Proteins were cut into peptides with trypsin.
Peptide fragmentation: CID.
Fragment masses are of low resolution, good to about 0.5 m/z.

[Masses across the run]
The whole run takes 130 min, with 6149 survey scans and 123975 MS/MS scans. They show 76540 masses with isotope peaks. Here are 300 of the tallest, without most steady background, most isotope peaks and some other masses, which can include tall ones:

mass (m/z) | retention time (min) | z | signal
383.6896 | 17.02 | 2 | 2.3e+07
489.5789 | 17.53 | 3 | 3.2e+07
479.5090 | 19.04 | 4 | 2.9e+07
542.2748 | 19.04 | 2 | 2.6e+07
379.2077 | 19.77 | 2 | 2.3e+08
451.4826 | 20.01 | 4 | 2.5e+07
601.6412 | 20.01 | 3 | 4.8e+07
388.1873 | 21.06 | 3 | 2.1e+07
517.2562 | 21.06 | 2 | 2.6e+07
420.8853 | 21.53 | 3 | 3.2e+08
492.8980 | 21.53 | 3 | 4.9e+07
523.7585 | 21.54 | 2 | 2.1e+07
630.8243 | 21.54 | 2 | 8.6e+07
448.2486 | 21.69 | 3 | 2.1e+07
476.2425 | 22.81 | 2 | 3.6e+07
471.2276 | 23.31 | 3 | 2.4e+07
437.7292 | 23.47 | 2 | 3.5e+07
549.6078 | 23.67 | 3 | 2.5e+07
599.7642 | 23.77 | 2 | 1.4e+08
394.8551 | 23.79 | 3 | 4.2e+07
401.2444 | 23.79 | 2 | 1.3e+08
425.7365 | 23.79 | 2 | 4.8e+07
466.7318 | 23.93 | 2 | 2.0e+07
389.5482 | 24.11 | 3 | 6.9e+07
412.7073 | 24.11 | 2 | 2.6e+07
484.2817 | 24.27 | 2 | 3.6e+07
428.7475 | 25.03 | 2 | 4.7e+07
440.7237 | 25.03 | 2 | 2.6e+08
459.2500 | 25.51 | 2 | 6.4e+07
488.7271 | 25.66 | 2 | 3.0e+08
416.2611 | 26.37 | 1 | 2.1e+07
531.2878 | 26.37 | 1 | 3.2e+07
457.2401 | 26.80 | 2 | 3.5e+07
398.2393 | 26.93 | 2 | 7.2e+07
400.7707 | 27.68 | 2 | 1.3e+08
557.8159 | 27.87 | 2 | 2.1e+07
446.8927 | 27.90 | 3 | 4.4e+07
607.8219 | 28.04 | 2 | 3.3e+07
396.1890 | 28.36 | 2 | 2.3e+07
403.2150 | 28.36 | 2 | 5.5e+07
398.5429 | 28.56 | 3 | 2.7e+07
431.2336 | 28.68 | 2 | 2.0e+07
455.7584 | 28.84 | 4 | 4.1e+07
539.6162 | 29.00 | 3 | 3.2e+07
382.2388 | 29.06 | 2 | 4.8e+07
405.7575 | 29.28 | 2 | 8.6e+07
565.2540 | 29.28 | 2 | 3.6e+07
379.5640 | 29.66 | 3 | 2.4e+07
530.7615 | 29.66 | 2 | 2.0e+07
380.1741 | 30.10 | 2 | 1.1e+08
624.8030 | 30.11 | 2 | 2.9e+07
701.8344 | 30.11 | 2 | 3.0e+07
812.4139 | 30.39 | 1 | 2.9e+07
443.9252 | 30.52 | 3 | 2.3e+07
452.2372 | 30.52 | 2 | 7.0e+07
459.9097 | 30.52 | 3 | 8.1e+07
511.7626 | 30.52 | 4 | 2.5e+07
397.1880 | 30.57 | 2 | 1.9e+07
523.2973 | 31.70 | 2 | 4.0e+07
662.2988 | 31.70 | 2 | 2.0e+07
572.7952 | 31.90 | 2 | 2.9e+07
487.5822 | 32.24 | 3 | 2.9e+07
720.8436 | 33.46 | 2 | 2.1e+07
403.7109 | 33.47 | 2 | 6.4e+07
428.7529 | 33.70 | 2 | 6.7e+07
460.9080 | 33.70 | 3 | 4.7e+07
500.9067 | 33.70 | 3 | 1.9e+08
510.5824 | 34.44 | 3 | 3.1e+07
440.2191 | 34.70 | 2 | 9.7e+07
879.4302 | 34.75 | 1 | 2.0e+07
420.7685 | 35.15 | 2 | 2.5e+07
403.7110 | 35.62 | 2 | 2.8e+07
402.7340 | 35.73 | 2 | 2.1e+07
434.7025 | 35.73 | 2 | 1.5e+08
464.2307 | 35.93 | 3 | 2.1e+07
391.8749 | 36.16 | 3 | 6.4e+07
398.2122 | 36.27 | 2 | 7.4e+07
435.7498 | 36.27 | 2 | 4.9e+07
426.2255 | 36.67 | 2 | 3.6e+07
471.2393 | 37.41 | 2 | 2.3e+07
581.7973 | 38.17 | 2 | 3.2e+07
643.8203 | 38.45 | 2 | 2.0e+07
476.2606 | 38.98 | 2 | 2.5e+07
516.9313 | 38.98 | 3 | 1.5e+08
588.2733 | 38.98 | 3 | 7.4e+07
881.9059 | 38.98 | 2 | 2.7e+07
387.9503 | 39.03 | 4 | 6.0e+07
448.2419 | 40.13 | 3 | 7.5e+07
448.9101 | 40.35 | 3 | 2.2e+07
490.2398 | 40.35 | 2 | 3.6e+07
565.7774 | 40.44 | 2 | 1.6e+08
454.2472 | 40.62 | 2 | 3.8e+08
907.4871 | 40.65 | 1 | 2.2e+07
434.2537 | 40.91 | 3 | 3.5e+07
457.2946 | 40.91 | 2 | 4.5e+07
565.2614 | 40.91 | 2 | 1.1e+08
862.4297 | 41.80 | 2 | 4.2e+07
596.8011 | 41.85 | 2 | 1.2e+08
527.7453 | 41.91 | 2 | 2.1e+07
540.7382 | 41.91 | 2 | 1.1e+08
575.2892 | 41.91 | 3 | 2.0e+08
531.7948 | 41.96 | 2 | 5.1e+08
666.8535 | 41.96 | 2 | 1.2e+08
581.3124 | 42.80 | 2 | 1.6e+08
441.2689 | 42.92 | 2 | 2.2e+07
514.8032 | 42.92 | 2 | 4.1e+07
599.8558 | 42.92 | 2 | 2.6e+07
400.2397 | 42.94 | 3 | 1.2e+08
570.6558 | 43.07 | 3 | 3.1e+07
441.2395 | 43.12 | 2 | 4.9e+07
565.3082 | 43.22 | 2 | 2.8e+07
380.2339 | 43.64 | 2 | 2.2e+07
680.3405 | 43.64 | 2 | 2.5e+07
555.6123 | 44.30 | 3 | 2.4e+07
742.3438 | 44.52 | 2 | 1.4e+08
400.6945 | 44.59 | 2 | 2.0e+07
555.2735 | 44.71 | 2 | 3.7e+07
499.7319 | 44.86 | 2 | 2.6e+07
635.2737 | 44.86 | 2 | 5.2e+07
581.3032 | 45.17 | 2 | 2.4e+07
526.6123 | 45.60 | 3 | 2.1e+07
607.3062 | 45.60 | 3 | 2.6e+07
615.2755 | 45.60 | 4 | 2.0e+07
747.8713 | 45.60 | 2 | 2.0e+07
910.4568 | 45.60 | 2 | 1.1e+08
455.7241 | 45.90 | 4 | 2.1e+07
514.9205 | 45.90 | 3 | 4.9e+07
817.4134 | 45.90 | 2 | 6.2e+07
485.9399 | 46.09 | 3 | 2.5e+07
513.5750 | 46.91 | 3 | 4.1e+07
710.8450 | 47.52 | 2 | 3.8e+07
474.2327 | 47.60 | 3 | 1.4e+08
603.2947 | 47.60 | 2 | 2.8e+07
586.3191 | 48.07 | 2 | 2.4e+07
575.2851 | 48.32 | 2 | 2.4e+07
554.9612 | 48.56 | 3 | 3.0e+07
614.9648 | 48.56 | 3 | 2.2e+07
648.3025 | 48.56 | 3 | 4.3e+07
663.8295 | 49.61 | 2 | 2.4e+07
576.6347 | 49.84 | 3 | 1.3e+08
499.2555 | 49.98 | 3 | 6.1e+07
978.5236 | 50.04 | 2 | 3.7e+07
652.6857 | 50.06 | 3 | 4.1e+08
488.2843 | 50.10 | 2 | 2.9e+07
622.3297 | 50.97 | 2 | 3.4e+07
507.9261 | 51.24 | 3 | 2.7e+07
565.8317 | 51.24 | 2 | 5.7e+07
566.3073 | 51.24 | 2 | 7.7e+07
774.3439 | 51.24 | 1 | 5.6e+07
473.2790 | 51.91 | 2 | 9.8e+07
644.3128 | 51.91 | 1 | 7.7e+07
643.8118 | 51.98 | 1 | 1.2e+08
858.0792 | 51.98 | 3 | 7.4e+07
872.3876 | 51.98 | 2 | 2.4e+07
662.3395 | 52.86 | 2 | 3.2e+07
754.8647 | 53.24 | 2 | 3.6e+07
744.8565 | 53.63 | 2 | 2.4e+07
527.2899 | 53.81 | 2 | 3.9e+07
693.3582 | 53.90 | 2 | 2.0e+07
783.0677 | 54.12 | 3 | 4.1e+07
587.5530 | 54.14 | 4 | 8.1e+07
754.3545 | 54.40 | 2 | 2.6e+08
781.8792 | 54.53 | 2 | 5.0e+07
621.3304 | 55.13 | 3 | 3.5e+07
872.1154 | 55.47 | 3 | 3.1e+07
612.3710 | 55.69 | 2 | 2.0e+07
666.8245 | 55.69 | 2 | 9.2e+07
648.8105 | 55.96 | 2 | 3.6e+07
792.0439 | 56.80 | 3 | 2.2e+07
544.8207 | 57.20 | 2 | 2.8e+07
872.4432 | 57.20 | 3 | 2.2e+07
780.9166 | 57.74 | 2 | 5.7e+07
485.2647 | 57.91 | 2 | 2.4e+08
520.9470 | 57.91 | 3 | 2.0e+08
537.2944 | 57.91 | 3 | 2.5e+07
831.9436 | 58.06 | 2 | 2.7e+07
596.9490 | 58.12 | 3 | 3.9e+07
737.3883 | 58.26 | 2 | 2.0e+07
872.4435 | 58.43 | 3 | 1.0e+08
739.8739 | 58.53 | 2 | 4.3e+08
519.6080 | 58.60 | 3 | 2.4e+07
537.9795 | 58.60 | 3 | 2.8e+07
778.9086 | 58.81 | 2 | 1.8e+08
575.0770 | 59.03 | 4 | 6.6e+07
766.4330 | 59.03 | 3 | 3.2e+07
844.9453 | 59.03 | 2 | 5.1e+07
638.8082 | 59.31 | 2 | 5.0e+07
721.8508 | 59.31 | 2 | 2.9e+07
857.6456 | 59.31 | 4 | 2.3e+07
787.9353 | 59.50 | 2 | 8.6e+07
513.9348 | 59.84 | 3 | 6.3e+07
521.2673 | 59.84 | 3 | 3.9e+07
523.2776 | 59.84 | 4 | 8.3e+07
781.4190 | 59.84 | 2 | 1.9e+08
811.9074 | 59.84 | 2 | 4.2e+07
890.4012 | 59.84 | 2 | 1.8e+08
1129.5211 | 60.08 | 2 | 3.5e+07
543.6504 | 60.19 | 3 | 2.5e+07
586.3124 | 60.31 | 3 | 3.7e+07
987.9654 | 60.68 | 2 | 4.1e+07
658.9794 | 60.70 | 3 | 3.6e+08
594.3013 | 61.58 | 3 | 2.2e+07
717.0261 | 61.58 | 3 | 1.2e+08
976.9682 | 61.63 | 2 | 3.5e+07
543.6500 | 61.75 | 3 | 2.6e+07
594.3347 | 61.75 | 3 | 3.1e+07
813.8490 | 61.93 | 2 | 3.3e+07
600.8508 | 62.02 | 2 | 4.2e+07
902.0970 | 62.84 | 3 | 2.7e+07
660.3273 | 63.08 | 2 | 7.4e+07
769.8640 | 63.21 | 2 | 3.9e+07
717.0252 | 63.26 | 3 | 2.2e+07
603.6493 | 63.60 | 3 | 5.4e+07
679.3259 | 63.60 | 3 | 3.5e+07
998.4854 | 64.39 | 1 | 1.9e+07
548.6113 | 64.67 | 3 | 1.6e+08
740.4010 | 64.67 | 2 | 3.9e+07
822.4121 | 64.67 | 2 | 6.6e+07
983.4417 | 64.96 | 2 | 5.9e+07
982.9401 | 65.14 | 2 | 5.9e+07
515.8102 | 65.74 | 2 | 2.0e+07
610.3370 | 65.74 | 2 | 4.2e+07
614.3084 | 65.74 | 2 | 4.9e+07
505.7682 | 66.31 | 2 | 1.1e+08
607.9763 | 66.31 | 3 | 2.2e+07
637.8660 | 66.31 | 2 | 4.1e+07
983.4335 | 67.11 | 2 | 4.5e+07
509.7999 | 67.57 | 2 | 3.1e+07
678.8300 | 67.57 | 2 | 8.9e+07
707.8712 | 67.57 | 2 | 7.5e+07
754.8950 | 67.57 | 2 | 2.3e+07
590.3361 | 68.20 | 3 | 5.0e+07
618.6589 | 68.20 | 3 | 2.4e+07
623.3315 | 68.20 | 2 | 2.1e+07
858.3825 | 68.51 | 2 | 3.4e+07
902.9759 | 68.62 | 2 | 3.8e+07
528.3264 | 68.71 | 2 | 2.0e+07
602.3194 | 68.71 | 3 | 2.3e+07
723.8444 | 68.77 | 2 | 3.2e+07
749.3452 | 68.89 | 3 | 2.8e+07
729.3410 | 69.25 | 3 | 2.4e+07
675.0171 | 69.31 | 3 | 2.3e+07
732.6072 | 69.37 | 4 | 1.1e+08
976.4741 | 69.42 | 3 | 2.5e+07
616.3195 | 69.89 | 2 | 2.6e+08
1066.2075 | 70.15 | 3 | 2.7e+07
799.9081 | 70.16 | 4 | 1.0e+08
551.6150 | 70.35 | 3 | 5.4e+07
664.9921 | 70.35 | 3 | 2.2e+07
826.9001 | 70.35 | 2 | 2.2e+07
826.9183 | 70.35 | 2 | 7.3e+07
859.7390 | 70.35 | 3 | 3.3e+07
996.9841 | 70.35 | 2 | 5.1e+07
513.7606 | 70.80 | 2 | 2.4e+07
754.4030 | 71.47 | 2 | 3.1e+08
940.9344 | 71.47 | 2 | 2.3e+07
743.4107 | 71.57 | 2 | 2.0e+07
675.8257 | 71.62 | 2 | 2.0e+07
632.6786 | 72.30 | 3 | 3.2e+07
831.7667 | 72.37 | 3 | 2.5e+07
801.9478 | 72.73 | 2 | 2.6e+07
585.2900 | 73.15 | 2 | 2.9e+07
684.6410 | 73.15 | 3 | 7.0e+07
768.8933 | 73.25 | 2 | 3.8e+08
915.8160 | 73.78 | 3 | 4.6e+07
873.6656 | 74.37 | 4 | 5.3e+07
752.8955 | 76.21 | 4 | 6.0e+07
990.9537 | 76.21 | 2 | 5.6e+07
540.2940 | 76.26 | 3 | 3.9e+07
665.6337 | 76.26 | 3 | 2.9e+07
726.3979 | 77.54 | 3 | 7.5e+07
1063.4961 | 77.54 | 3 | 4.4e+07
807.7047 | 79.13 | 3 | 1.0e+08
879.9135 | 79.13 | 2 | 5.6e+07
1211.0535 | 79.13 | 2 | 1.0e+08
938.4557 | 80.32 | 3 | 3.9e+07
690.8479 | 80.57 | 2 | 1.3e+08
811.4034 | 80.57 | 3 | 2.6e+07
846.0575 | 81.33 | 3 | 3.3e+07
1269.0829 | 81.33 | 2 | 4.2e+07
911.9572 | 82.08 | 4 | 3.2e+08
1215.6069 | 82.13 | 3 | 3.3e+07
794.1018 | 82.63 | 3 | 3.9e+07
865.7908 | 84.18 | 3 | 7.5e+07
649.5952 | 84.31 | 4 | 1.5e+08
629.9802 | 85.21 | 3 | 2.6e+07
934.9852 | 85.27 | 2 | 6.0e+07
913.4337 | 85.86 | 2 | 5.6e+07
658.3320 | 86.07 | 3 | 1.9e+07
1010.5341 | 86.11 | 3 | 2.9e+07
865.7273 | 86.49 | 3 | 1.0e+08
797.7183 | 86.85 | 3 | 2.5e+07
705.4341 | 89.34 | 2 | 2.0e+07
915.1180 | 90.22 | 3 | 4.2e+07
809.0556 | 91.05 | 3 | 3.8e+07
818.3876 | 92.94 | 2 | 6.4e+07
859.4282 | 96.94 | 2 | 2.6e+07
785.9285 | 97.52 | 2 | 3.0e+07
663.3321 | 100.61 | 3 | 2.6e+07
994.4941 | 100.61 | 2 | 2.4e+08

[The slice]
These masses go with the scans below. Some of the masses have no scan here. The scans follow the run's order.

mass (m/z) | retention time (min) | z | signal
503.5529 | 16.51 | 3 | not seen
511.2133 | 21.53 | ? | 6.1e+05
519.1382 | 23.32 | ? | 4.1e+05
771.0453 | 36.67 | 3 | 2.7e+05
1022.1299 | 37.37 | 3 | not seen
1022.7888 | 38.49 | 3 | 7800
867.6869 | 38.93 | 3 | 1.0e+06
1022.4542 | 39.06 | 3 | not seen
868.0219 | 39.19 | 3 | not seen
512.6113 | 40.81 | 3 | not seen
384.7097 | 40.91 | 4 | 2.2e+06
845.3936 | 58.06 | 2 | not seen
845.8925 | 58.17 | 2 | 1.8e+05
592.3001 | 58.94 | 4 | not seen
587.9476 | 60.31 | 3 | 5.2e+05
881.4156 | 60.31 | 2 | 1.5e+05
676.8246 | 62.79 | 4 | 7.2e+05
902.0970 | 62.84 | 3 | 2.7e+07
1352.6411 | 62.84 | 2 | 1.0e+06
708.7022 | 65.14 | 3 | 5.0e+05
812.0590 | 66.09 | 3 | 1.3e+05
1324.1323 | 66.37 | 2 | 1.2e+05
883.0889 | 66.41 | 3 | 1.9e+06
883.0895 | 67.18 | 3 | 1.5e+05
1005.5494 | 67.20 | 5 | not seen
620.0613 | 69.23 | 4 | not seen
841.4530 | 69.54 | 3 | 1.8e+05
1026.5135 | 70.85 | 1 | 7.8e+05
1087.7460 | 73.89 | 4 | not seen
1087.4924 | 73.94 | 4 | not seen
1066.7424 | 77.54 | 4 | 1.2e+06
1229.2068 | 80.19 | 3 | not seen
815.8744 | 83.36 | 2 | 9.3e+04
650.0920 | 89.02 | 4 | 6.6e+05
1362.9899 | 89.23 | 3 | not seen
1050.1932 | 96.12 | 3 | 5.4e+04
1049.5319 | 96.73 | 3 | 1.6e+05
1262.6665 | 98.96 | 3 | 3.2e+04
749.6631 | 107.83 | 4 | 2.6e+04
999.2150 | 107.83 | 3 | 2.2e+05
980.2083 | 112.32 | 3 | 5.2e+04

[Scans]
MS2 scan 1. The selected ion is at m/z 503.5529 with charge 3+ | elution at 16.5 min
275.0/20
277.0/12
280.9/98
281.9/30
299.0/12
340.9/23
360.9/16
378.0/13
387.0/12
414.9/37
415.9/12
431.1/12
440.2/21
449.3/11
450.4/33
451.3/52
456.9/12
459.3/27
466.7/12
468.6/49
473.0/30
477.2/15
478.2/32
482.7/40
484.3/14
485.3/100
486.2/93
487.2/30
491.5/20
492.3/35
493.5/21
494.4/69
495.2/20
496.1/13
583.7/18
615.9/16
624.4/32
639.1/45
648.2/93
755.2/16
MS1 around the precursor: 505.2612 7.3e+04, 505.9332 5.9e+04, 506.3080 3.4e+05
Fragment matches:
ion	m/z
y6	755.2
y10 2+	624.4
b6 2+ or y6 2+	378.0
Proposed sequence: NM[+15.9949]NHIQSDNEYK
ID confidence: 90%
Other candidates: none

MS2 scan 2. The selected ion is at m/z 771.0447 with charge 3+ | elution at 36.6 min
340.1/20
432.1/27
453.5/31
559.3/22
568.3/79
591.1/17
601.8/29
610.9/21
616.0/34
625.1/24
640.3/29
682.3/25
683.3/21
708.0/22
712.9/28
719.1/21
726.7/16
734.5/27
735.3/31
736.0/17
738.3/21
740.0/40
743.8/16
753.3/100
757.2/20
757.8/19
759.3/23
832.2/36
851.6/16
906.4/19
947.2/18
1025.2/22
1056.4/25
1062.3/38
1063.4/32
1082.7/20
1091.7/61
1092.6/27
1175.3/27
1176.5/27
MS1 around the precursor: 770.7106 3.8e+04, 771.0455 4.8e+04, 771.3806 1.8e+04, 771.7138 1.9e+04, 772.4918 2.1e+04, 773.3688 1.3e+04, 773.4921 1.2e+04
Fragment matches:
ion	m/z
y5	591.1
y6 +Q	719.1
y7 +L	832.2
y8 +D	947.2
y9 +D	1062.3
y10 +L	1175.3
y18 2+	1056.4
y19 2+ +A	1091.7
b8	906.4
b8 2+	453.5
b10 2+ +QT	568.3
b11 2+ +L	625.1
b12 2+ +D	682.3
b13 2+ +D	740.0
b18 2+	1025.2
y13-H2O 2+	757.8
b10-H2O 2+	559.3
b15-H2O 2+	851.6
b19 2+ or y19-H2O 2+	1082.7
y9 13C	1063.4
Proposed sequence: KALQEAHQQTLDDLQAEEDK via the M+1 peak
ID confidence: 90%
Other candidates: none

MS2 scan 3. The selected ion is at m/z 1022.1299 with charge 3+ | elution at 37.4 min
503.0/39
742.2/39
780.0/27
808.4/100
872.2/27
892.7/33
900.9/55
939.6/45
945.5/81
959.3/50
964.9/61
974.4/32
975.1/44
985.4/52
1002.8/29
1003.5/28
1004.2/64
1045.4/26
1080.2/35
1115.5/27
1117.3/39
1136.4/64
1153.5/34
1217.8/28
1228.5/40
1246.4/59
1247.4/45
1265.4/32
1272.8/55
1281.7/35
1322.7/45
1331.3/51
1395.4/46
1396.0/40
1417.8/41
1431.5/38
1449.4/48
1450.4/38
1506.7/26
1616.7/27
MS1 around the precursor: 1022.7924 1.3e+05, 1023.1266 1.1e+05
Fragment matches:
ion	m/z
y4	503.0
y9	959.3
y11 +SA	1117.3
y12 +E	1246.4
y15 2+ +PSQ	780.0
y16 2+ +G	808.4
y17 2+ +Q	872.2
y18 2+ +G	900.9
y19 2+ +Q	964.9
y22 2+ +GQD	1115.5
y27 2+	1417.8
y27 3+	945.5
b10	1136.4
b13 +QGQ	1449.4
b14 +G	1506.7
b18 2+	974.4
b22 2+	1153.5
b23 2+ +Q	1217.8
b25 2+ +GA	1281.7
b26 2+ +V	1331.3
b27 2+ +E	1395.4
b13-H2O	1431.5
y12 13C	1247.4
b13 13C	1450.4
Proposed sequence: ETPWHGQGQDQGQGPSQESAAEQGAVEKQ
ID confidence: 99%
Other candidates: none

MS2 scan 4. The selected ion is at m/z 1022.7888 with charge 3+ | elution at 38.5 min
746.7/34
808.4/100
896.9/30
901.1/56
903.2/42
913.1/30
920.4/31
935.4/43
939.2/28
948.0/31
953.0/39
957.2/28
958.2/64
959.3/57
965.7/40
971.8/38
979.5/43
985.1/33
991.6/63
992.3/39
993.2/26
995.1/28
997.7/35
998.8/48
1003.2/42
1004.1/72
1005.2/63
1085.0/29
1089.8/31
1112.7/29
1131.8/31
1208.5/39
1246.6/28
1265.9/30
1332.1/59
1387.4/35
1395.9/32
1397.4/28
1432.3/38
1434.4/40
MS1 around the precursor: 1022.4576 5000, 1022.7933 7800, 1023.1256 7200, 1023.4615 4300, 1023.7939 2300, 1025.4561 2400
Fragment matches:
ion	m/z
y16 2+	808.4
y18 2+ +GQ	901.1
y24 2+	1208.5
b21 2+	1089.8
b26 2+	1332.1
y12 or b24 2+	1246.6
Proposed sequence: ETPWHGQGQ[+0.9840]DQGQGPSQESAAEQGAVEKQ via the M+1 peak
ID confidence: 20%
Other candidates: ETPWHGQGQDQGQGPSQ[+0.9840]ESAAEQGAVEKQ via the M+1 peak [5%]

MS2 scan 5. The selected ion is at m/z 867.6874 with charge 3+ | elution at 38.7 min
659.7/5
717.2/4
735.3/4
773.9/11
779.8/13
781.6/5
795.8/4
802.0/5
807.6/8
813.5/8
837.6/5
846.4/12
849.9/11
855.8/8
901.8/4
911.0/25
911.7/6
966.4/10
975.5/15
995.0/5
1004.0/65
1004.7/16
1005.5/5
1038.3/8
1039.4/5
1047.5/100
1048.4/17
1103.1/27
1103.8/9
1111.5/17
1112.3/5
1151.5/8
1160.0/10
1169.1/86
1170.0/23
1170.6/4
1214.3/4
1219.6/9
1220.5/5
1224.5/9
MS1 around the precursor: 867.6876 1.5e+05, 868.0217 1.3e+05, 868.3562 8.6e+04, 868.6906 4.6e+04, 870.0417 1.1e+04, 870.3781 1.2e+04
Fragment matches:
ion	m/z
y11 2+	717.2
y13 2+ +EE	846.4
y14 2+ +E	911.0
y15 2+ +E	975.5
y16 2+ +G	1004.0
y17 2+ +S	1047.5
y18 2+ +Q	1111.5
y19 2+ +D	1169.1
y20 2+ +T	1219.6
y20 3+	813.5
b20 2+	1214.3
y15-H2O 2+	966.4
y16-H2O 2+	995.0
y19-H2O 2+	1160.0
Proposed sequence: YTDQSGEEEEDYESEEQLQHR
ID confidence: 99%
Other candidates: none

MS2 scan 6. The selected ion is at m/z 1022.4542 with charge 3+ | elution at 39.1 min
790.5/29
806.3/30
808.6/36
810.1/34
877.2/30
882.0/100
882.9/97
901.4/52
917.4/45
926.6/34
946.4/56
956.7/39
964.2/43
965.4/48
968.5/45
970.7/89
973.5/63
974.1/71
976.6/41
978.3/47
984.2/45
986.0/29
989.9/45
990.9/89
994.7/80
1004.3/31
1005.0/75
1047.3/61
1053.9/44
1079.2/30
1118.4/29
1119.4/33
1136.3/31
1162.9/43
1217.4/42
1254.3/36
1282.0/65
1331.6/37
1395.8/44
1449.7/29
Fragment matches:
ion	m/z
y18 2+	901.4
y19 2+ +Q	965.4
b13	1449.7
b20 2+	1053.9
b25 2+	1282.0
b26 2+ +V	1331.6
y11 or b10-H2O	1118.4
Proposed sequence: ETPWHGQGQDQGQGPSQESAAEQ[+0.9840]GAVEKQ
ID confidence: 35%
Other candidates: ETPWHGQGQDQGQGPSQ[+0.9840]ESAAEQGAVEKQ [15%]; ETPWHGQGQDQGQGPSQESAAEQGAVEKQ[+0.9840] [5%]; ETPWHGQGQDQGQ[+0.9840]GPSQESAAEQGAVEKQ [5%]
Localization is not certain.

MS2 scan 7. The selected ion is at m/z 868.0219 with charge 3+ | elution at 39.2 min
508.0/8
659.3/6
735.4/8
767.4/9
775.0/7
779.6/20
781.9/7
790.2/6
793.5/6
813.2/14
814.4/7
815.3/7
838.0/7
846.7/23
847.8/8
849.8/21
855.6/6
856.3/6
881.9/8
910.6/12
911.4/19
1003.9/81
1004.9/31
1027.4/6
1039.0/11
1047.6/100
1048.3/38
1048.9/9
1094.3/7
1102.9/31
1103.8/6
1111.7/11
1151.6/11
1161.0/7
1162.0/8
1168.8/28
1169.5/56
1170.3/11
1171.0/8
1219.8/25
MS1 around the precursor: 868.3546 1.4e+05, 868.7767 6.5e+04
Fragment matches:
ion	m/z
y8	1027.4
y13 2+	846.7
y14 2+ +E	911.4
y17 2+ +SGE	1047.6
y18 2+ +Q	1111.7
y19 2+ +D	1169.5
y20 2+ +T	1219.8
y6-H2O	793.5
y13-H2O 2+	838.0
y17-H2O 2+	1039.0
y18-H2O 2+	1102.9
Proposed sequence: YTDQSGEEEEDYESEEQ[+0.9840]LQHR
ID confidence: 40%
Other candidates: YTDQSGEEEEDYESEEQLQ[+0.9840]HR [40%]; YTDQSGEEEEDYESEEQLQHR via the M+1 peak [5%]

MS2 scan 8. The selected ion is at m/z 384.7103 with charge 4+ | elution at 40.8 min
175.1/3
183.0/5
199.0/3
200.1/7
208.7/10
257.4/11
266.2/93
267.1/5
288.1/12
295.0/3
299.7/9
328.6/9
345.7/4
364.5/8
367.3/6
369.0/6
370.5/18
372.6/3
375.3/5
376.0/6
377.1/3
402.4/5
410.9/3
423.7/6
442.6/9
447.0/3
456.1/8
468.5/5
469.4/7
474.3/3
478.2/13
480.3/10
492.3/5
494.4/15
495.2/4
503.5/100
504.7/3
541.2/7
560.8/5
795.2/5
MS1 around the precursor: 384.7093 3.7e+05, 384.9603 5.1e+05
Fragment matches:
ion	m/z
y1 +R	175.1
y2 +L	288.1
y3 2+ +K	208.7
y4 2+ +D	266.2
y7 2+ +LSD	423.7
y8 2+ +H	492.3
y8 3+	328.6
y11 3+ +NID	442.6
y12 3+ +L	480.3
b6 2+	345.7
b7 2+ +L	402.4
b9 2+ +SD	503.5
b10 2+ +D	560.8
b9-H2O 2+	494.4
Proposed sequence: PLNIDHLSDDKLR
ID confidence: 99%
Other candidates: none

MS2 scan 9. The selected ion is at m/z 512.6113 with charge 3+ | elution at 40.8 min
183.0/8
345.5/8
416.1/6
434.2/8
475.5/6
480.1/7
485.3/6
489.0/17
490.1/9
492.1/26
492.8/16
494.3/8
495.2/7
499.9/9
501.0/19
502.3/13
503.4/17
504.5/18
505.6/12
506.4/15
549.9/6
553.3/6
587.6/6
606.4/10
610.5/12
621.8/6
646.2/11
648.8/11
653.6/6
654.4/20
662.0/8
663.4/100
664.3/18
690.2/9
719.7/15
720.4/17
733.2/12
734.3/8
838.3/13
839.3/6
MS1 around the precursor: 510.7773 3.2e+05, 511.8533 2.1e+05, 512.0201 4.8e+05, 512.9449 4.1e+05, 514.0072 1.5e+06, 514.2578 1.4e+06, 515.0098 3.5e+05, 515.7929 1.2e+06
The same neutral mass as scan 8, at another charge and at about the same time. Shared peaks include scan 8's b6 2+, b9 2+ and y8 2+.
Fragment matches:
ion	m/z
y3 +KLR	416.1
y5 +DD	646.2
y6 +S	733.2
y8 2+ +HL	492.1
y9 2+ +D	549.9
y10 2+ +I	606.4
y11 2+ +N	663.4
y12 2+ +L	720.4
b5	553.3
b6 +H	690.2
b6 2+	345.5
b9 2+ +LSD	503.4
y11-H2O 2+	654.4
b9-H2O 2+	494.3
a2	183.0
Proposed sequence: PLNIDHLSDDKLR
ID confidence: 99%
Other candidates: none

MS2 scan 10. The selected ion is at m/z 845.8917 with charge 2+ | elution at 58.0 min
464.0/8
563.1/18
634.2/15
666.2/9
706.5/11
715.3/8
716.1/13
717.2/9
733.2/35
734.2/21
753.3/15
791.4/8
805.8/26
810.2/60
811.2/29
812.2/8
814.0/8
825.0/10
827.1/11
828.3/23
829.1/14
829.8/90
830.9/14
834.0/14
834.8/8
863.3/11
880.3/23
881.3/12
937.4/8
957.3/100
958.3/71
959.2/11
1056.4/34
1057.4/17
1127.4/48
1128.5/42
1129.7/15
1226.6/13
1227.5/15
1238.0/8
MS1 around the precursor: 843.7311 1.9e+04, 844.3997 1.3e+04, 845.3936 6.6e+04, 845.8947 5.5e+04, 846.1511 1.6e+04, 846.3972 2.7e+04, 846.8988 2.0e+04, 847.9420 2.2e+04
Fragment matches:
ion	m/z
y5	666.2
y6 +S	753.3
y7 +G	810.2
y8 +F	957.3
y9 +V	1056.4
y10 +A	1127.4
y13 2+ +GQV	706.5
b4	464.0
b5 +V	563.1
b6 +A	634.2
b7 +V	733.2
b8 +F	880.3
b9 +G	937.4
b7-H2O	715.3
b8-NH3	863.3
b7 13C	734.2
y7 13C	811.2
b8 13C	881.3
y8 13C	958.3
y9 13C	1057.4
y10 13C	1128.5
Proposed sequence: YDGQVAVFGSDFQEK via the M+1 peak
ID confidence: 90%
Other candidates: none

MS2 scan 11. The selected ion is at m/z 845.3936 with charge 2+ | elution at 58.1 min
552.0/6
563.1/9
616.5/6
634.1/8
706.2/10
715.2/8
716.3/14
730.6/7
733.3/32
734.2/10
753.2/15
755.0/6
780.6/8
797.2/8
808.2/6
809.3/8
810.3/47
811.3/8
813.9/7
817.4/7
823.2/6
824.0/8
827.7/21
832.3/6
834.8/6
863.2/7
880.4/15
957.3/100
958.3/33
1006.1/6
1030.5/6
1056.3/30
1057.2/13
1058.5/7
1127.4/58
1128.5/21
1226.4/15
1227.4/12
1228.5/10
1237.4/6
Fragment matches:
ion	m/z
y6	753.2
y7 +G	810.3
y8 +F	957.3
y9 +V	1056.3
y10 +A	1127.4
y11 +V	1226.4
y13 2+ +GQ	706.2
b5	563.1
b6 +A	634.1
b7 +V	733.3
b8 +F	880.4
b7-H2O	715.2
b7-NH3	716.3
b8-NH3	863.2
b7 13C	734.2
y7 13C	811.3
y8 13C	958.3
y9 13C	1057.2
y10 13C	1128.5
y11 13C	1227.4
Proposed sequence: YDGQVAVFGSDFQEK
ID confidence: 99%
Other candidates: none

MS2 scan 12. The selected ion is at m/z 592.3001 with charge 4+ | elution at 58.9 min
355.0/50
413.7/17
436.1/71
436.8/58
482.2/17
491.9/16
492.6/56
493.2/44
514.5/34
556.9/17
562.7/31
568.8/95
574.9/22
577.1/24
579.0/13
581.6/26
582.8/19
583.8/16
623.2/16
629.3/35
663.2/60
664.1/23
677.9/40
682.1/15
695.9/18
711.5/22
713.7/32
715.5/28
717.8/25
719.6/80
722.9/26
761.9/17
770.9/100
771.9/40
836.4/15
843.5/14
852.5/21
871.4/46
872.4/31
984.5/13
Fragment matches:
ion	m/z
y9 2+	562.7
y11 2+ +TE	677.9
y12 2+ +A	713.7
y16 2+	984.5
b5	663.2
b6 2+ +Y	413.7
b9 2+ +NAT	556.9
b12 2+ +EPV	719.6
b4-H2O	482.2
b5 13C	664.1
Proposed sequence: RLETYYNATEPVISFYDKR via the M+1 peak
ID confidence: 60%
Other candidates: RLETYYN[+0.9840]ATEPVISFYDKR [25%]
The extra dalton could be deamidation or an isotope peak.

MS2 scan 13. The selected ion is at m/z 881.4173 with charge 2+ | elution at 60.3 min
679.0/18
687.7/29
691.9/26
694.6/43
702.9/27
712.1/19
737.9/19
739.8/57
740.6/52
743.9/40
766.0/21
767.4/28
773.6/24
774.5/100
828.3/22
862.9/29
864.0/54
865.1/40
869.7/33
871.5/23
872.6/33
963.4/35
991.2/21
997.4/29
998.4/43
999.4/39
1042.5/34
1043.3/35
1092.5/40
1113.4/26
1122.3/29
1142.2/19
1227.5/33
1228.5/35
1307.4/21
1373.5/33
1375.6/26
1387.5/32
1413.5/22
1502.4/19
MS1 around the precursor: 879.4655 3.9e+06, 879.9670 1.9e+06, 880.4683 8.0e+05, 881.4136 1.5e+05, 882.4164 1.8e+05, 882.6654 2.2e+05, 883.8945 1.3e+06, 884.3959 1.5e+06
Fragment matches:
ion	m/z
y8	991.2
y9 +M	1122.3
y11 +HQ	1387.5
y11 2+	694.6
y12 2+ +V	743.9
b8	998.4
b11 +EMD	1373.5
b12 +E	1502.4
prec-H2O 2+	872.6
Proposed sequence: FQVHQMLNEMDELK
ID confidence: 99%
Other candidates: none

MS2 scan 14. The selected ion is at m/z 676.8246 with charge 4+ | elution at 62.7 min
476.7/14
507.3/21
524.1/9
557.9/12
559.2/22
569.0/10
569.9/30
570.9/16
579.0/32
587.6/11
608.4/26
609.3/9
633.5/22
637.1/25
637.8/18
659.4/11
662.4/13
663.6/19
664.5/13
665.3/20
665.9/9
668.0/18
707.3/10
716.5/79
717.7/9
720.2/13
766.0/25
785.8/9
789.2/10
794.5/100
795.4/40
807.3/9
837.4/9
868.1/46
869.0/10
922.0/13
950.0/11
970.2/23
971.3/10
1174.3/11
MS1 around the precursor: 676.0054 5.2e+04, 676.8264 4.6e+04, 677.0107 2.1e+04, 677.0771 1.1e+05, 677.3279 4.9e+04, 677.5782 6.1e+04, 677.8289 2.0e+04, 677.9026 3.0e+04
Fragment matches:
ion	m/z
y9 2+	507.3
y10 2+ +T	557.9
y11 2+ +T	608.4
y13 2+ +SE	716.5
y14 2+ +V	766.0
y15 2+ +G	794.5
y16 2+ +F	868.1
y16 3+	579.0
y17 2+ +Y	950.0
y17 3+	633.5
b6	720.2
b7 +S	807.3
b8 +Y	970.2
b10 +FG	1174.3
b15-H2O 2+	837.4
b8 13C	971.3
Proposed sequence: STEEC[+57.0215]LSYFGVSETTGLTPDQVKR
ID confidence: 90%
Other candidates: none

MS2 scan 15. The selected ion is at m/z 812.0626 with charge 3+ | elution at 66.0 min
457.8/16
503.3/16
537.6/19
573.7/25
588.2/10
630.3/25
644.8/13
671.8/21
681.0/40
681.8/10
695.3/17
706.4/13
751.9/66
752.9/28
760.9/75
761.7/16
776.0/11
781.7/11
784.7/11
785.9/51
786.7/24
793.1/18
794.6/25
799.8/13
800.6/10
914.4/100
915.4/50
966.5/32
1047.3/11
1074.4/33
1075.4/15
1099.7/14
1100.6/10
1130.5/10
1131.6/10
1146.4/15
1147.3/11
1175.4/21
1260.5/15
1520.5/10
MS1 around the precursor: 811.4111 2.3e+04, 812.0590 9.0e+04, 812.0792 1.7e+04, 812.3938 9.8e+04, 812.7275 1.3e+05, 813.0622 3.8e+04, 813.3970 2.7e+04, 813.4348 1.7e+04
Fragment matches:
ion	m/z
y5	503.3
y9	914.4
y9 2+	457.8
y10 +C[+57.0215]	1074.4
y10 2+	537.6
y11 +T	1175.4
y11 2+	588.2
y12 2+ +L	644.8
y14 2+ +YV	776.0
b8	1047.3
b9 +V	1146.4
b9 2+	573.7
b10 2+ +L	630.3
b11 2+ +T	681.0
b12 +C[+57.0215]	1520.5
b12 2+	760.9
b16 2+	966.5
b20 2+	1130.5
b11-H2O 2+	671.8
b12-H2O 2+	751.9
y9 13C	915.4
y10 13C	1075.4
b9 13C	1147.3
Proposed sequence: M[+15.9949]WNEHLGYVLTC[+57.0215]PSNLGTGLR
ID confidence: 90%
Other candidates: none

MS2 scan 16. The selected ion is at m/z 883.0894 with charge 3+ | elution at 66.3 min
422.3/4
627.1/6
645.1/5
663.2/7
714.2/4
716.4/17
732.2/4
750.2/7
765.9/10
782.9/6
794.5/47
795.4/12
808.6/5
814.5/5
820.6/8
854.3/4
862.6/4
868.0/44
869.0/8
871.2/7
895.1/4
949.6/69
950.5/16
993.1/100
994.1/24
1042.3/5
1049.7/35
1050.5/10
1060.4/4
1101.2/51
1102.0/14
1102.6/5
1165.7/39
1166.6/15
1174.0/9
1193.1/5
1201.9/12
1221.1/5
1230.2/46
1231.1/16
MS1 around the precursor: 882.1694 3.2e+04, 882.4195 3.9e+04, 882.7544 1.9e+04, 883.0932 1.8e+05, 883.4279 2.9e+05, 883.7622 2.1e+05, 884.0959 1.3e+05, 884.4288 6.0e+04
Relative to scan 14, this peptide measures about 57.02 Da lighter. Recurring here: that scan's y13 2+, y14 2+, y15 2+, y16 2+ and y17 2+. Shifted by that mass: that scan's b6 to 663.2, b7 to 750.2.
Fragment matches:
ion	m/z
y7 2+	422.3
y13 2+	716.4
y14 2+ +V	765.9
y15 2+ +G	794.5
y16 2+ +F	868.0
y17 2+ +Y	949.6
y18 2+ +S	993.1
y19 2+ +L	1049.7
y20 2+ +C	1101.2
y21 2+ +E	1165.7
y22 2+ +E	1230.2
y22 3+	820.6
y23 3+ +T	854.3
b6	663.2
b7 +S	750.2
b9 +YF	1060.4
y22-H2O 2+	1221.1
b7-H2O	732.2
b9-H2O	1042.3
Proposed sequence: STEECLSYFGVSETTGLTPDQVKR
ID confidence: 99%
Other candidates: none

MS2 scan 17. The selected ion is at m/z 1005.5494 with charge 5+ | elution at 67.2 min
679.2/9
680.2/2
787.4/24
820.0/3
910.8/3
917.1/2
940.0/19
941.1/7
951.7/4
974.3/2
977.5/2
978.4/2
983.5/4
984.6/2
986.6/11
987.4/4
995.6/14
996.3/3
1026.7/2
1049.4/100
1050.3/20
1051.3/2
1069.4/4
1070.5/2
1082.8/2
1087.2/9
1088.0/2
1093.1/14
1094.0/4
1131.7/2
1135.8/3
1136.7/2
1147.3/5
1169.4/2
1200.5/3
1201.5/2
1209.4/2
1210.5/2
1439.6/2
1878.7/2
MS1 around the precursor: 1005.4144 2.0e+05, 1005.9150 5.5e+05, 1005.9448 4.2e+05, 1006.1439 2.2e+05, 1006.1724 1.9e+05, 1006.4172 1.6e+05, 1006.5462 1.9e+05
Fragment matches: none made
Proposed sequence: no confident match

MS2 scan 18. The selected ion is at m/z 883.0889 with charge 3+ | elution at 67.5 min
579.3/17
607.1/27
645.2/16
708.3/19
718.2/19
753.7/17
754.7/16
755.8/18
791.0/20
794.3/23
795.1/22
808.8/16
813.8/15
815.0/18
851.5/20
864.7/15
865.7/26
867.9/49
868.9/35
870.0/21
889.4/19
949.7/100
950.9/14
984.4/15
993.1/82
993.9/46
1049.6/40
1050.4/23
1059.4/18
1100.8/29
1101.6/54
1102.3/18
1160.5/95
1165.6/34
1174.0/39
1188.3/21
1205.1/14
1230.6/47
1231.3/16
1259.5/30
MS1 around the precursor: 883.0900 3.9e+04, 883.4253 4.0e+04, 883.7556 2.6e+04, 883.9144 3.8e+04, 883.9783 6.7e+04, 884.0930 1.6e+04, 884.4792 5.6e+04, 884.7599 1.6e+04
The same precursor as scan 16. Shared peaks include that scan's y15 2+, y16 2+, y17 2+, y18 2+, y19 2+ and y21 2+.
Fragment matches:
ion	m/z
y15 2+	794.3
y16 2+ +F	867.9
y16 3+	579.3
y17 2+ +Y	949.7
y18 2+ +S	993.1
y19 2+ +L	1049.6
y21 2+ +EC	1165.6
b20 2+	1059.4
b15-H2O 2+	808.8
y5 or b6-H2O	645.2
Proposed sequence: STEECLSYFGVSETTGLTPDQVKR
ID confidence: 90%
Other candidates: none

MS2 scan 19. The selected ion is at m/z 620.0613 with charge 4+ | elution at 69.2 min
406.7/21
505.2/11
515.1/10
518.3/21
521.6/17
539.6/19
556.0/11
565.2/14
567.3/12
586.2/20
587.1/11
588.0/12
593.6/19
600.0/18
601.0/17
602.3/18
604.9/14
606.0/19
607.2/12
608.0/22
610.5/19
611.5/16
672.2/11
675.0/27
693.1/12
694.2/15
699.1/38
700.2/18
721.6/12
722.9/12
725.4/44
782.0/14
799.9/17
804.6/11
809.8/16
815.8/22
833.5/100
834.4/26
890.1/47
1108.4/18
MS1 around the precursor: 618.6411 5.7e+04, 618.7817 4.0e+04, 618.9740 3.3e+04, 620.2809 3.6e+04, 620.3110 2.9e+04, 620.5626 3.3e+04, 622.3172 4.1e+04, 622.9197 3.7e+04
Fragment matches:
ion	m/z
y9 2+	518.3
y12 2+ +DVV	675.0
y13 2+ +T	725.4
y14 2+ +I	782.0
y15 2+ +C	833.5
y16 2+ +L	890.1
b4	586.2
b5 +I	699.1
b6 2+ +L	406.7
b8 2+ +CI	515.1
b9 2+ +T	565.2
b5 13C	700.2
Proposed sequence: REWNILCITDVVYNHTATNSK
ID confidence: 90%
Other candidates: none

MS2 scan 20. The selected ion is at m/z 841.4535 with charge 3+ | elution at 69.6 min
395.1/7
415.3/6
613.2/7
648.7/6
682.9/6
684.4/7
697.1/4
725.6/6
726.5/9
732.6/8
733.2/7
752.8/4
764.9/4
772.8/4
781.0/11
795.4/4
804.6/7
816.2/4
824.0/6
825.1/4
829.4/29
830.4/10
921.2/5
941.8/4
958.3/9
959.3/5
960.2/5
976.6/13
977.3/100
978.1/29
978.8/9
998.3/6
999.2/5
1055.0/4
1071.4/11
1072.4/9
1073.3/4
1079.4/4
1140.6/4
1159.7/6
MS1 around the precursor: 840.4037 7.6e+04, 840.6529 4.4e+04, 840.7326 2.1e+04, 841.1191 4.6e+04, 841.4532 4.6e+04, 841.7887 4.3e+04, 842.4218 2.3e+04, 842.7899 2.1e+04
Fragment matches:
ion	m/z
y8	732.6
y9 +P	829.4
y9 2+	415.3
y10 +E	958.3
y11 +L	1071.4
y23 2+	1140.6
b9-H2O	976.6
b9-NH3	977.3
y9 13C	830.4
y10 13C	959.3
y11 13C	1072.4
Proposed sequence: LKPEQLGDISVGNVLEPGAGAVMAR via the M+1 peak
ID confidence: 80%
Other candidates: none

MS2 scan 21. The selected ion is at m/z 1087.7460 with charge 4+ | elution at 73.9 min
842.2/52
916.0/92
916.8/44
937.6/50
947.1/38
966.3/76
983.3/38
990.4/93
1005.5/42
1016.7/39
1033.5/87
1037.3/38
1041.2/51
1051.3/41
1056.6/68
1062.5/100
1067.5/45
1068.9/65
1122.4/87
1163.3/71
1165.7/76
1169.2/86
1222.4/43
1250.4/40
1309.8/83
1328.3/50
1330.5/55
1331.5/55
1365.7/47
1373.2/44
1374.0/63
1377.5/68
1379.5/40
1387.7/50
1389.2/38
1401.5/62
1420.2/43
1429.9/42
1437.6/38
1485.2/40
Fragment matches:
ion	m/z
y8	842.2
y9 +Y	1005.5
y12 +SGT	1250.4
y13 +E	1379.5
y20 2+	1051.3
y22 2+ +HV	1169.2
b27 2+	1485.2
Proposed sequence: NLHMEQAPVDLDQPTSSFHVGTC[+57.0215]FANAESGTYFDGTGFAK via the M+1 peak
ID confidence: 45%
Other candidates: N[+0.9840]LHMEQAPVDLDQPTSSFHVGTC[+57.0215]FANAESGTYFDGTGFAK [5%]

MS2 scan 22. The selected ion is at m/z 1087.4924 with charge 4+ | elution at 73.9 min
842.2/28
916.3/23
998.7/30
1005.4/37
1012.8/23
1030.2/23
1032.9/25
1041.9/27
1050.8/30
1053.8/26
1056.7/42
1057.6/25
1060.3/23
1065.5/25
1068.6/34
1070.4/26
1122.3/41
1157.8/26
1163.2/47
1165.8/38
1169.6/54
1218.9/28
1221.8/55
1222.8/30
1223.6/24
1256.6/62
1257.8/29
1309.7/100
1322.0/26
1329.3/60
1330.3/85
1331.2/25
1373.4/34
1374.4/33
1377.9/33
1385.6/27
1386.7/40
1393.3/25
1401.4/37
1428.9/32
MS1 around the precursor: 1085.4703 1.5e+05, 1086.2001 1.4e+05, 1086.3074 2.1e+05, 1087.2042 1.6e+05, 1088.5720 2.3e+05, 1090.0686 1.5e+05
Fragment matches:
ion	m/z
y8	842.2
y9 +Y	1005.4
y11 +GT	1163.2
y20 2+	1050.8
y25 2+	1329.3
y27 2+ +PT	1428.9
b34 3+	1256.6
y20-H2O 2+	1041.9
Proposed sequence: NLHMEQAPVDLDQPTSSFHVGTC[+57.0215]FANAESGTYFDGTGFAK
ID confidence: 90%
Other candidates: none

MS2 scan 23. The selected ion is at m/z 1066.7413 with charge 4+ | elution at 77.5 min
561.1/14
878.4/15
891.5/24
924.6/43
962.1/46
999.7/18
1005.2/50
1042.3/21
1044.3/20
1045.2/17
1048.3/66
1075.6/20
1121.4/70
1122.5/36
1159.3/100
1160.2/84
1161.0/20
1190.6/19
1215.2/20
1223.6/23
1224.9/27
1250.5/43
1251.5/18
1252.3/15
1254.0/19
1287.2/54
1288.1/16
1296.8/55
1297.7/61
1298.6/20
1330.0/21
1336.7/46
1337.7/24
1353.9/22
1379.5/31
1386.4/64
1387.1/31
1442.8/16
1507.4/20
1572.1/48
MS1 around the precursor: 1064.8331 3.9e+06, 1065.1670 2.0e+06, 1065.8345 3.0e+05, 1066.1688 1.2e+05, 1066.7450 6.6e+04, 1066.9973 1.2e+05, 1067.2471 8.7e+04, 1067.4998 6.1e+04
Fragment matches:
ion	m/z
y9	1121.4
y9 2+	561.1
y10 +E	1250.5
y11 +E	1379.5
y31 3+	1297.7
b18 2+	1075.6
b20 2+ +TE	1190.6
b22 2+ +YE	1336.7
b22 3+	891.5
b23 2+ +V	1386.4
b23 3+	924.6
b24 2+ +L	1442.8
b24 3+	962.1
b25 2+ +E	1507.4
b25 3+	1005.2
b26 2+ +E	1572.1
b31 3+	1254.0
b32 3+ +V	1287.2
b33 3+ +E	1330.0
y7-NH3	878.4
b26 3+ or y17-H2O 2+	1048.3
y9 13C	1122.5
y10 13C	1251.5
Proposed sequence: VSVSVYREEERDEEEAEITEYEVLEEPEEYVVEEK via the M+1 peak
ID confidence: 40%
Other candidates: none

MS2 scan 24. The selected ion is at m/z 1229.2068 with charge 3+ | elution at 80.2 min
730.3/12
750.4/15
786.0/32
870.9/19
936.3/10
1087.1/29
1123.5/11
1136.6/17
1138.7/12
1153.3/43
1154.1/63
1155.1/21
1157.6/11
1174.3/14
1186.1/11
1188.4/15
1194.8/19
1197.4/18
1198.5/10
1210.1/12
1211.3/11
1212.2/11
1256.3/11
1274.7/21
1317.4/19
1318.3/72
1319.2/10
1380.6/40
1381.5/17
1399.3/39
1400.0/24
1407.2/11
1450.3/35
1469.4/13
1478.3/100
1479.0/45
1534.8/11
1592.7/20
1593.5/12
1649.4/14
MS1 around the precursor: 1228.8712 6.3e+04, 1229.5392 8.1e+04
Fragment matches:
ion	m/z
y7	936.3
y12 2+	750.4
y13 2+ +A	786.0
y15 2+ +GI	870.9
y19 2+	1087.1
y20 2+ +V	1136.6
y24 2+	1399.3
y26 2+ +GT	1478.3
y27 2+ +L	1534.8
y31 3+	1153.3
b7	730.3
y26-H2O 2+	1469.4
Proposed sequence: DLGTDDLGTYSC[+57.0215]DVTDTDGIASSYLIDEEEMKR via the M+1 peak
ID confidence: 40%
Other candidates: none

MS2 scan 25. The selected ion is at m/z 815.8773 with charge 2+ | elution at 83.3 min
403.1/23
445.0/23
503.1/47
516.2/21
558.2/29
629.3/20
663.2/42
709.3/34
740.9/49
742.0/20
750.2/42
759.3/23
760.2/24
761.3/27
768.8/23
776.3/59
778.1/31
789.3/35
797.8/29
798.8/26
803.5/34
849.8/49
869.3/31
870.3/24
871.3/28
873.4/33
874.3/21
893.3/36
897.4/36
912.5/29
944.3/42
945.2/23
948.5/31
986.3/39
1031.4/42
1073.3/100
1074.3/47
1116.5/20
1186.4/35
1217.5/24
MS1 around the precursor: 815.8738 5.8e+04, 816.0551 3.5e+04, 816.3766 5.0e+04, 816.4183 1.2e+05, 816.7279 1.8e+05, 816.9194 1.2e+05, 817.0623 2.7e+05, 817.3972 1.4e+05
Fragment matches:
ion	m/z
y7	871.3
y8 +D	986.3
y9 +S	1073.3
y10 +L	1186.4
y13 2+ +CDL	759.3
b4	445.0
b5 +L	558.2
b7 +SD	760.2
y9 13C	1074.3
Proposed sequence: ICDLLSDFDEFSAR
ID confidence: 80%
Other candidates: none

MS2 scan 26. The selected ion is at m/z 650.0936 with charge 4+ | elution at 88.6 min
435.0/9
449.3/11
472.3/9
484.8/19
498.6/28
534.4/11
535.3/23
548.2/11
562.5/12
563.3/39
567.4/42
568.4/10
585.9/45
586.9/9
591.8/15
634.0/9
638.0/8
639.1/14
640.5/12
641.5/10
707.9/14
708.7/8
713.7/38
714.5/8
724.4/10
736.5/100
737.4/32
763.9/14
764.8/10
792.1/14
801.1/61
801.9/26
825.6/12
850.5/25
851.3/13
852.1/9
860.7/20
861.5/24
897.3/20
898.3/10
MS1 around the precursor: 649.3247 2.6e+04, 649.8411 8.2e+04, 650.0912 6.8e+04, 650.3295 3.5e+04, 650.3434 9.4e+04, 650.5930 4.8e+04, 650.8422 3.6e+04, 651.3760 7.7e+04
Fragment matches:
ion	m/z
y5	548.2
y11 2+	585.9
y13 2+ +LM	707.9
y14 2+ +G	736.5
y15 2+ +E	801.1
y16 2+ +V	850.5
y16 3+	567.4
b8 2+	449.3
b11 2+ +VEG	591.8
b13 2+ +LM	713.7
b10 2+ or b5-NH3	563.3
Proposed sequence: VIHDN[+0.9840]FGIVEGLMTTVHAITATQK via the M+1 peak
ID confidence: 80%
Other candidates: none

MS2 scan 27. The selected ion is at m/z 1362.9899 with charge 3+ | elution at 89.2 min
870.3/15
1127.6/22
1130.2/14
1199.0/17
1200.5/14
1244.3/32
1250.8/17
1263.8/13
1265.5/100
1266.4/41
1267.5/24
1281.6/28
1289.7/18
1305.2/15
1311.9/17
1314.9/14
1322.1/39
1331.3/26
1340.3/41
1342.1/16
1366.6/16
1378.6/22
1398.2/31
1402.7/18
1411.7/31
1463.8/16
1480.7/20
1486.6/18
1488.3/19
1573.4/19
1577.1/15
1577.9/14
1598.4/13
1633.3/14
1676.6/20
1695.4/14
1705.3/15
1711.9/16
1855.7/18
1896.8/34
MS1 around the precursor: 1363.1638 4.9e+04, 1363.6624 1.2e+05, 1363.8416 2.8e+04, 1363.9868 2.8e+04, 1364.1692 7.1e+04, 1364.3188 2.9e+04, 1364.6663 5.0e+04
Fragment matches:
ion	m/z
y11	1265.5
y12 +L	1378.6
y15 +GQL	1676.6
y24 2+	1342.1
y26 2+ +DQ	1463.8
y28 2+ +LI	1577.1
y29 2+ +I	1633.3
y30 3+ +D	1127.6
b26 2+	1411.7
b31 2+	1705.3
b34 2+ +AAC[+57.0215]	1855.7
b24-H2O 2+	1289.7
b26-H2O 2+	1402.7
y11 13C	1266.4
Proposed sequence: AYSGSQIDILIDQGKDDEFLSN[+0.9840]GQLLPDNFIAAC[+57.0215]TEK
ID confidence: 75%
Other candidates: AYSGSQIDILIDQGKDDEFLSNGQ[+0.9840]LLPDNFIAAC[+57.0215]TEK [10%]; AYSGSQIDILIDQ[+0.9840]GKDDEFLSNGQLLPDNFIAAC[+57.0215]TEK [5%]
Localization is not certain.

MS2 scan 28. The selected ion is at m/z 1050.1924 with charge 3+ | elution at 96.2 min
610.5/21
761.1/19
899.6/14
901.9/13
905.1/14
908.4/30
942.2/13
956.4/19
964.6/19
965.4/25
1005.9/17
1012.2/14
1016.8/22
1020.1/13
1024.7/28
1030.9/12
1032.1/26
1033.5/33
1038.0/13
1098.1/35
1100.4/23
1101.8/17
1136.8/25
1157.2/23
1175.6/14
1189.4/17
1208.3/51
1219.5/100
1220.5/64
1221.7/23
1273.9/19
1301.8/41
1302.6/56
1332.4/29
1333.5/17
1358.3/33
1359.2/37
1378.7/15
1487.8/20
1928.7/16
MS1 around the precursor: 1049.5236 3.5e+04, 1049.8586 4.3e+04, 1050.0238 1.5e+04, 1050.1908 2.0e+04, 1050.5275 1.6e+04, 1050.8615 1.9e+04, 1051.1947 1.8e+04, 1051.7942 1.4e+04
Fragment matches:
ion	m/z
y8	1024.7
y19 2+	1098.1
y21 2+ +GY	1208.3
y22 2+ +M	1273.9
y23 2+ +G	1302.6
b12	1301.8
b14 +SV	1487.8
b17 2+ +N[+0.9840]NV	908.4
b18 2+ +L	965.4
b21 2+ +PVF	1136.8
b10-H2O	1033.5
b17-H2O 2+	899.6
b18-H2O 2+	956.4
Proposed sequence: FDGILGMGYPHISVN[+0.9840]NVLPVFDN[+0.9840]LMQQK
ID confidence: 15%
Other candidates: FDGILGMGYPHISVNN[+0.9840]VLPVFDN[+0.9840]LMQQK [15%]; FDGILGMGYPHISVN[+0.9840]NVLPVFDNLMQ[+0.9840]QK [10%]; FDGILGMGYPHISVN[+0.9840]NVLPVFDNLMQQ[+0.9840]K [10%]
Localization is not certain.

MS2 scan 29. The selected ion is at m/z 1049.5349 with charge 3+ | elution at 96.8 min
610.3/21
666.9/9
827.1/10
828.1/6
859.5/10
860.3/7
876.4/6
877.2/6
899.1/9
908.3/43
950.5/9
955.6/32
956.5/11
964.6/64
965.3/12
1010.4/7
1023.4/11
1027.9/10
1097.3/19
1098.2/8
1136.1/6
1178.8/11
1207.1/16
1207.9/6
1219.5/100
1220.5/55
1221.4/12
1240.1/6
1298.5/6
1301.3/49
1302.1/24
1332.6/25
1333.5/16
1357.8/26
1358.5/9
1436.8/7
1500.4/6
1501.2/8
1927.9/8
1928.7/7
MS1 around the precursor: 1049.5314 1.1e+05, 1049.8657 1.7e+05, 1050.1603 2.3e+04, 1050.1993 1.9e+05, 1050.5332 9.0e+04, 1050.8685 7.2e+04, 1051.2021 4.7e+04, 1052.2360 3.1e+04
Fragment matches:
ion	m/z
y7	876.4
y8 +F	1023.4
y10 +PV	1219.5
y10 2+	610.3
y11 +L	1332.6
y11 2+	666.9
y19 2+	1097.3
y20 2+ +Y	1178.8
y21 2+ +G	1207.1
y23 2+ +GM	1301.3
y24 2+ +L	1357.8
b17 2+	908.3
b18 +L	1927.9
b18 2+	964.6
b21 2+ +PVF	1136.1
b26 2+	1436.8
b27 2+ +Q	1501.2
b17-H2O 2+	899.1
b18-H2O 2+	955.6
y10 13C	1220.5
y11 13C	1333.5
b18 13C	1928.7
Proposed sequence: FDGILGMGYPHISVNNVLPVFDNLMQQK
ID confidence: 90%
Other candidates: none

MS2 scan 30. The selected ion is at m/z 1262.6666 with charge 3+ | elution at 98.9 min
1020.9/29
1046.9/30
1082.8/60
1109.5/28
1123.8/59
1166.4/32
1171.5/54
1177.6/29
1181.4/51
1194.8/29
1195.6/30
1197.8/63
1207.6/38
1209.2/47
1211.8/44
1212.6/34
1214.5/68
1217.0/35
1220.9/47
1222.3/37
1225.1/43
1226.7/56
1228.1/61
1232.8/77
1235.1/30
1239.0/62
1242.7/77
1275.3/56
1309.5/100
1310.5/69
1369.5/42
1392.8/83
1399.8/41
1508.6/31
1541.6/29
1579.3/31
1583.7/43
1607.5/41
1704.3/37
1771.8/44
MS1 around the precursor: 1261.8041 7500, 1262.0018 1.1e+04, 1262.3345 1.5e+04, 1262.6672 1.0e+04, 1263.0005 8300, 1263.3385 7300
Fragment matches:
ion	m/z
y14	1508.6
y23 2+	1239.0
b11	1194.8
b12 +D	1309.5
b29 2+	1579.3
b33 2+	1771.8
b11-NH3	1177.6
b12 13C	1310.5
Proposed sequence: KPSPEELDKGIDPDSPLFQAILDNPVVQ[+0.9840]LGLTNPK
ID confidence: 35%
Other candidates: KPSPEELDKGIDPDSPLFQAILDNPVVQLGLTN[+0.9840]PK [15%]
Localization is not certain.

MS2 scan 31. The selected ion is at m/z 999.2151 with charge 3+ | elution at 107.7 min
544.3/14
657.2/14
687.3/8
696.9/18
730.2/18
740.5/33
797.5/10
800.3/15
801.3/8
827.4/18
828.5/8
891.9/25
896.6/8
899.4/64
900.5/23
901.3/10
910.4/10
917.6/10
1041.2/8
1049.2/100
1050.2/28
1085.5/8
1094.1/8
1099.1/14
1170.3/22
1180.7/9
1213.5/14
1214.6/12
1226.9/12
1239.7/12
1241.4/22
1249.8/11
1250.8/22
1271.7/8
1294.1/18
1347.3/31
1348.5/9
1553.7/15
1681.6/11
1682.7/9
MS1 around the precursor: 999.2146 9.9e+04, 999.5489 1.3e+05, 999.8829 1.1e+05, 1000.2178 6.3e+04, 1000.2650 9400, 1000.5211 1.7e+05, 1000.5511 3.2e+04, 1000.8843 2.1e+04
Fragment matches:
ion	m/z
y4	544.3
y5 +L	657.2
y7 +GI	827.4
y16 2+	891.9
y19 2+ +PGC[+57.0215]	1049.2
y23 2+	1294.1
b7	800.3
b8 +V	899.4
b11 +PGC[+57.0215]	1213.5
b22 2+	1170.3
b23 2+ +L	1226.9
b25 2+ +QL	1347.3
b7 13C	801.3
y7 13C	828.5
b8 13C	900.5
b11 13C	1214.6
Proposed sequence: IVPVDIYVPGC[+57.0215]PPTAEALLYGILQLQR
ID confidence: 90%
Other candidates: none

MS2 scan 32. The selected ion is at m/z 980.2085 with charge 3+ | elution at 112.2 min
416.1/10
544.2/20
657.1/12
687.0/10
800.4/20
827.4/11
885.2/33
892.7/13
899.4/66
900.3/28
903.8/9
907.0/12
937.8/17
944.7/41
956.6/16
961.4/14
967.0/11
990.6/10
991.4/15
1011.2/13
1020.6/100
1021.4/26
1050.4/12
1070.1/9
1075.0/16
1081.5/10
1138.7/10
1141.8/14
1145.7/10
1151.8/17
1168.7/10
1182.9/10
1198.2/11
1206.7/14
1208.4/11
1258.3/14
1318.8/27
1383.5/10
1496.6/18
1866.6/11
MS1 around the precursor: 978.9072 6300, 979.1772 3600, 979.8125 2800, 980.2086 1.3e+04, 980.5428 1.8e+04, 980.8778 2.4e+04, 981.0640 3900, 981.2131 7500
Relative to scan 31, the neutral mass is about 57.02 Da lighter. Recurring here: that scan's b7, b8, y4, y5 and y7. Moved by the same mass, divided by the ion's charge: that scan's b22 2+ to 1141.8, b23 2+ to 1198.2, b25 2+ to 1318.8, y19 2+ to 1020.6.
Fragment matches:
ion	m/z
y3 +LQR	416.1
y4 +Q	544.2
y5 +L	657.1
y7 +GI	827.4
y8 +Y	990.6
y19 2+	1020.6
y20 2+ +V	1070.1
y21 2+ +Y	1151.8
y22 2+ +I	1208.4
b7	800.4
b8 +V	899.4
b22 2+	1141.8
b23 2+ +L	1198.2
b25 2+ +QL	1318.8
b8 13C	900.3
Proposed sequence: IVPVDIYVPGCPPTAEALLYGILQLQR
ID confidence: 90%
Other candidates: none

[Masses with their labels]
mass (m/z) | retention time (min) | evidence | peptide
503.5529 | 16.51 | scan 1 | NM[+15.9949]NHIQSDNEYK
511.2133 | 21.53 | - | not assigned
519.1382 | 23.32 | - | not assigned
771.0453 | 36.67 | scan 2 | KALQEAHQQTLDDLQAEEDK via the M+1 peak
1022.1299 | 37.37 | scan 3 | ETPWHGQGQDQGQGPSQESAAEQGAVEKQ
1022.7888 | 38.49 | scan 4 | ETPWHGQGQ[+0.9840]DQGQGPSQESAAEQGAVEKQ via the M+1 peak (only a guess)
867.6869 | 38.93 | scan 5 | YTDQSGEEEEDYESEEQLQHR
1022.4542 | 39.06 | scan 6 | ETPWHGQGQDQGQGPSQESAAEQ[+0.9840]GAVEKQ (only a guess)
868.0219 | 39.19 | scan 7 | YTDQSGEEEEDYESEEQ[+0.9840]LQHR (modification uncertain)
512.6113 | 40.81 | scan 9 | PLNIDHLSDDKLR
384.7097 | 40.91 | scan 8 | PLNIDHLSDDKLR
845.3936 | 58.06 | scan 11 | YDGQVAVFGSDFQEK
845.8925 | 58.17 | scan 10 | YDGQVAVFGSDFQEK via the M+1 peak
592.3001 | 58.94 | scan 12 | RLETYYNATEPVISFYDKR via the M+1 peak (uncertain)
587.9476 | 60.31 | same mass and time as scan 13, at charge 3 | FQVHQMLNEMDELK
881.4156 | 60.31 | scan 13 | FQVHQMLNEMDELK
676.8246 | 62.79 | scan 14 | STEEC[+57.0215]LSYFGVSETTGLTPDQVKR
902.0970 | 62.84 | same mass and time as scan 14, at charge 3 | STEEC[+57.0215]LSYFGVSETTGLTPDQVKR
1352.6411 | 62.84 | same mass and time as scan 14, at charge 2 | STEEC[+57.0215]LSYFGVSETTGLTPDQVKR
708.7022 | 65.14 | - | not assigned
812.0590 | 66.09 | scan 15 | M[+15.9949]WNEHLGYVLTC[+57.0215]PSNLGTGLR
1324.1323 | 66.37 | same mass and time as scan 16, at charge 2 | STEECLSYFGVSETTGLTPDQVKR
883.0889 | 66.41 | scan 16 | STEECLSYFGVSETTGLTPDQVKR
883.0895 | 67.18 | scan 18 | STEECLSYFGVSETTGLTPDQVKR
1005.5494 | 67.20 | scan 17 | not assigned
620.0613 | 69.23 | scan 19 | REWNILCITDVVYNHTATNSK
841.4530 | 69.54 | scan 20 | LKPEQLGDISVGNVLEPGAGAVMAR via the M+1 peak (uncertain)
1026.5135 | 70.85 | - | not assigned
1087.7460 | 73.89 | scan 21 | NLHMEQAPVDLDQPTSSFHVGTC[+57.0215]FANAESGTYFDGTGFAK via the M+1 peak (only a guess)
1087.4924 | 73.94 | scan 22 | NLHMEQAPVDLDQPTSSFHVGTC[+57.0215]FANAESGTYFDGTGFAK
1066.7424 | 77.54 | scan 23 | VSVSVYREEERDEEEAEITEYEVLEEPEEYVVEEK via the M+1 peak (only a guess)
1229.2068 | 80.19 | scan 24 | DLGTDDLGTYSC[+57.0215]DVTDTDGIASSYLIDEEEMKR via the M+1 peak (only a guess)
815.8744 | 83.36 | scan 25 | ICDLLSDFDEFSAR (uncertain)
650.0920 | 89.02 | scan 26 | VIHDN[+0.9840]FGIVEGLMTTVHAITATQK via the M+1 peak (uncertain)
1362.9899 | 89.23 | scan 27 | AYSGSQIDILIDQGKDDEFLSN[+0.9840]GQLLPDNFIAAC[+57.0215]TEK (site uncertain)
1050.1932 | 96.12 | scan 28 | FDGILGMGYPHISVN[+0.9840]NVLPVFDN[+0.9840]LMQQK (only a guess)
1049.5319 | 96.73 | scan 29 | FDGILGMGYPHISVNNVLPVFDNLMQQK
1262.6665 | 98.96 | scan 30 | KPSPEELDKGIDPDSPLFQAILDNPVVQ[+0.9840]LGLTNPK (only a guess)
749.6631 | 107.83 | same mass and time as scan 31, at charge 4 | IVPVDIYVPGC[+57.0215]PPTAEALLYGILQLQR
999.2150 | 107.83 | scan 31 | IVPVDIYVPGC[+57.0215]PPTAEALLYGILQLQR
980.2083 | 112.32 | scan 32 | IVPVDIYVPGCPPTAEALLYGILQLQR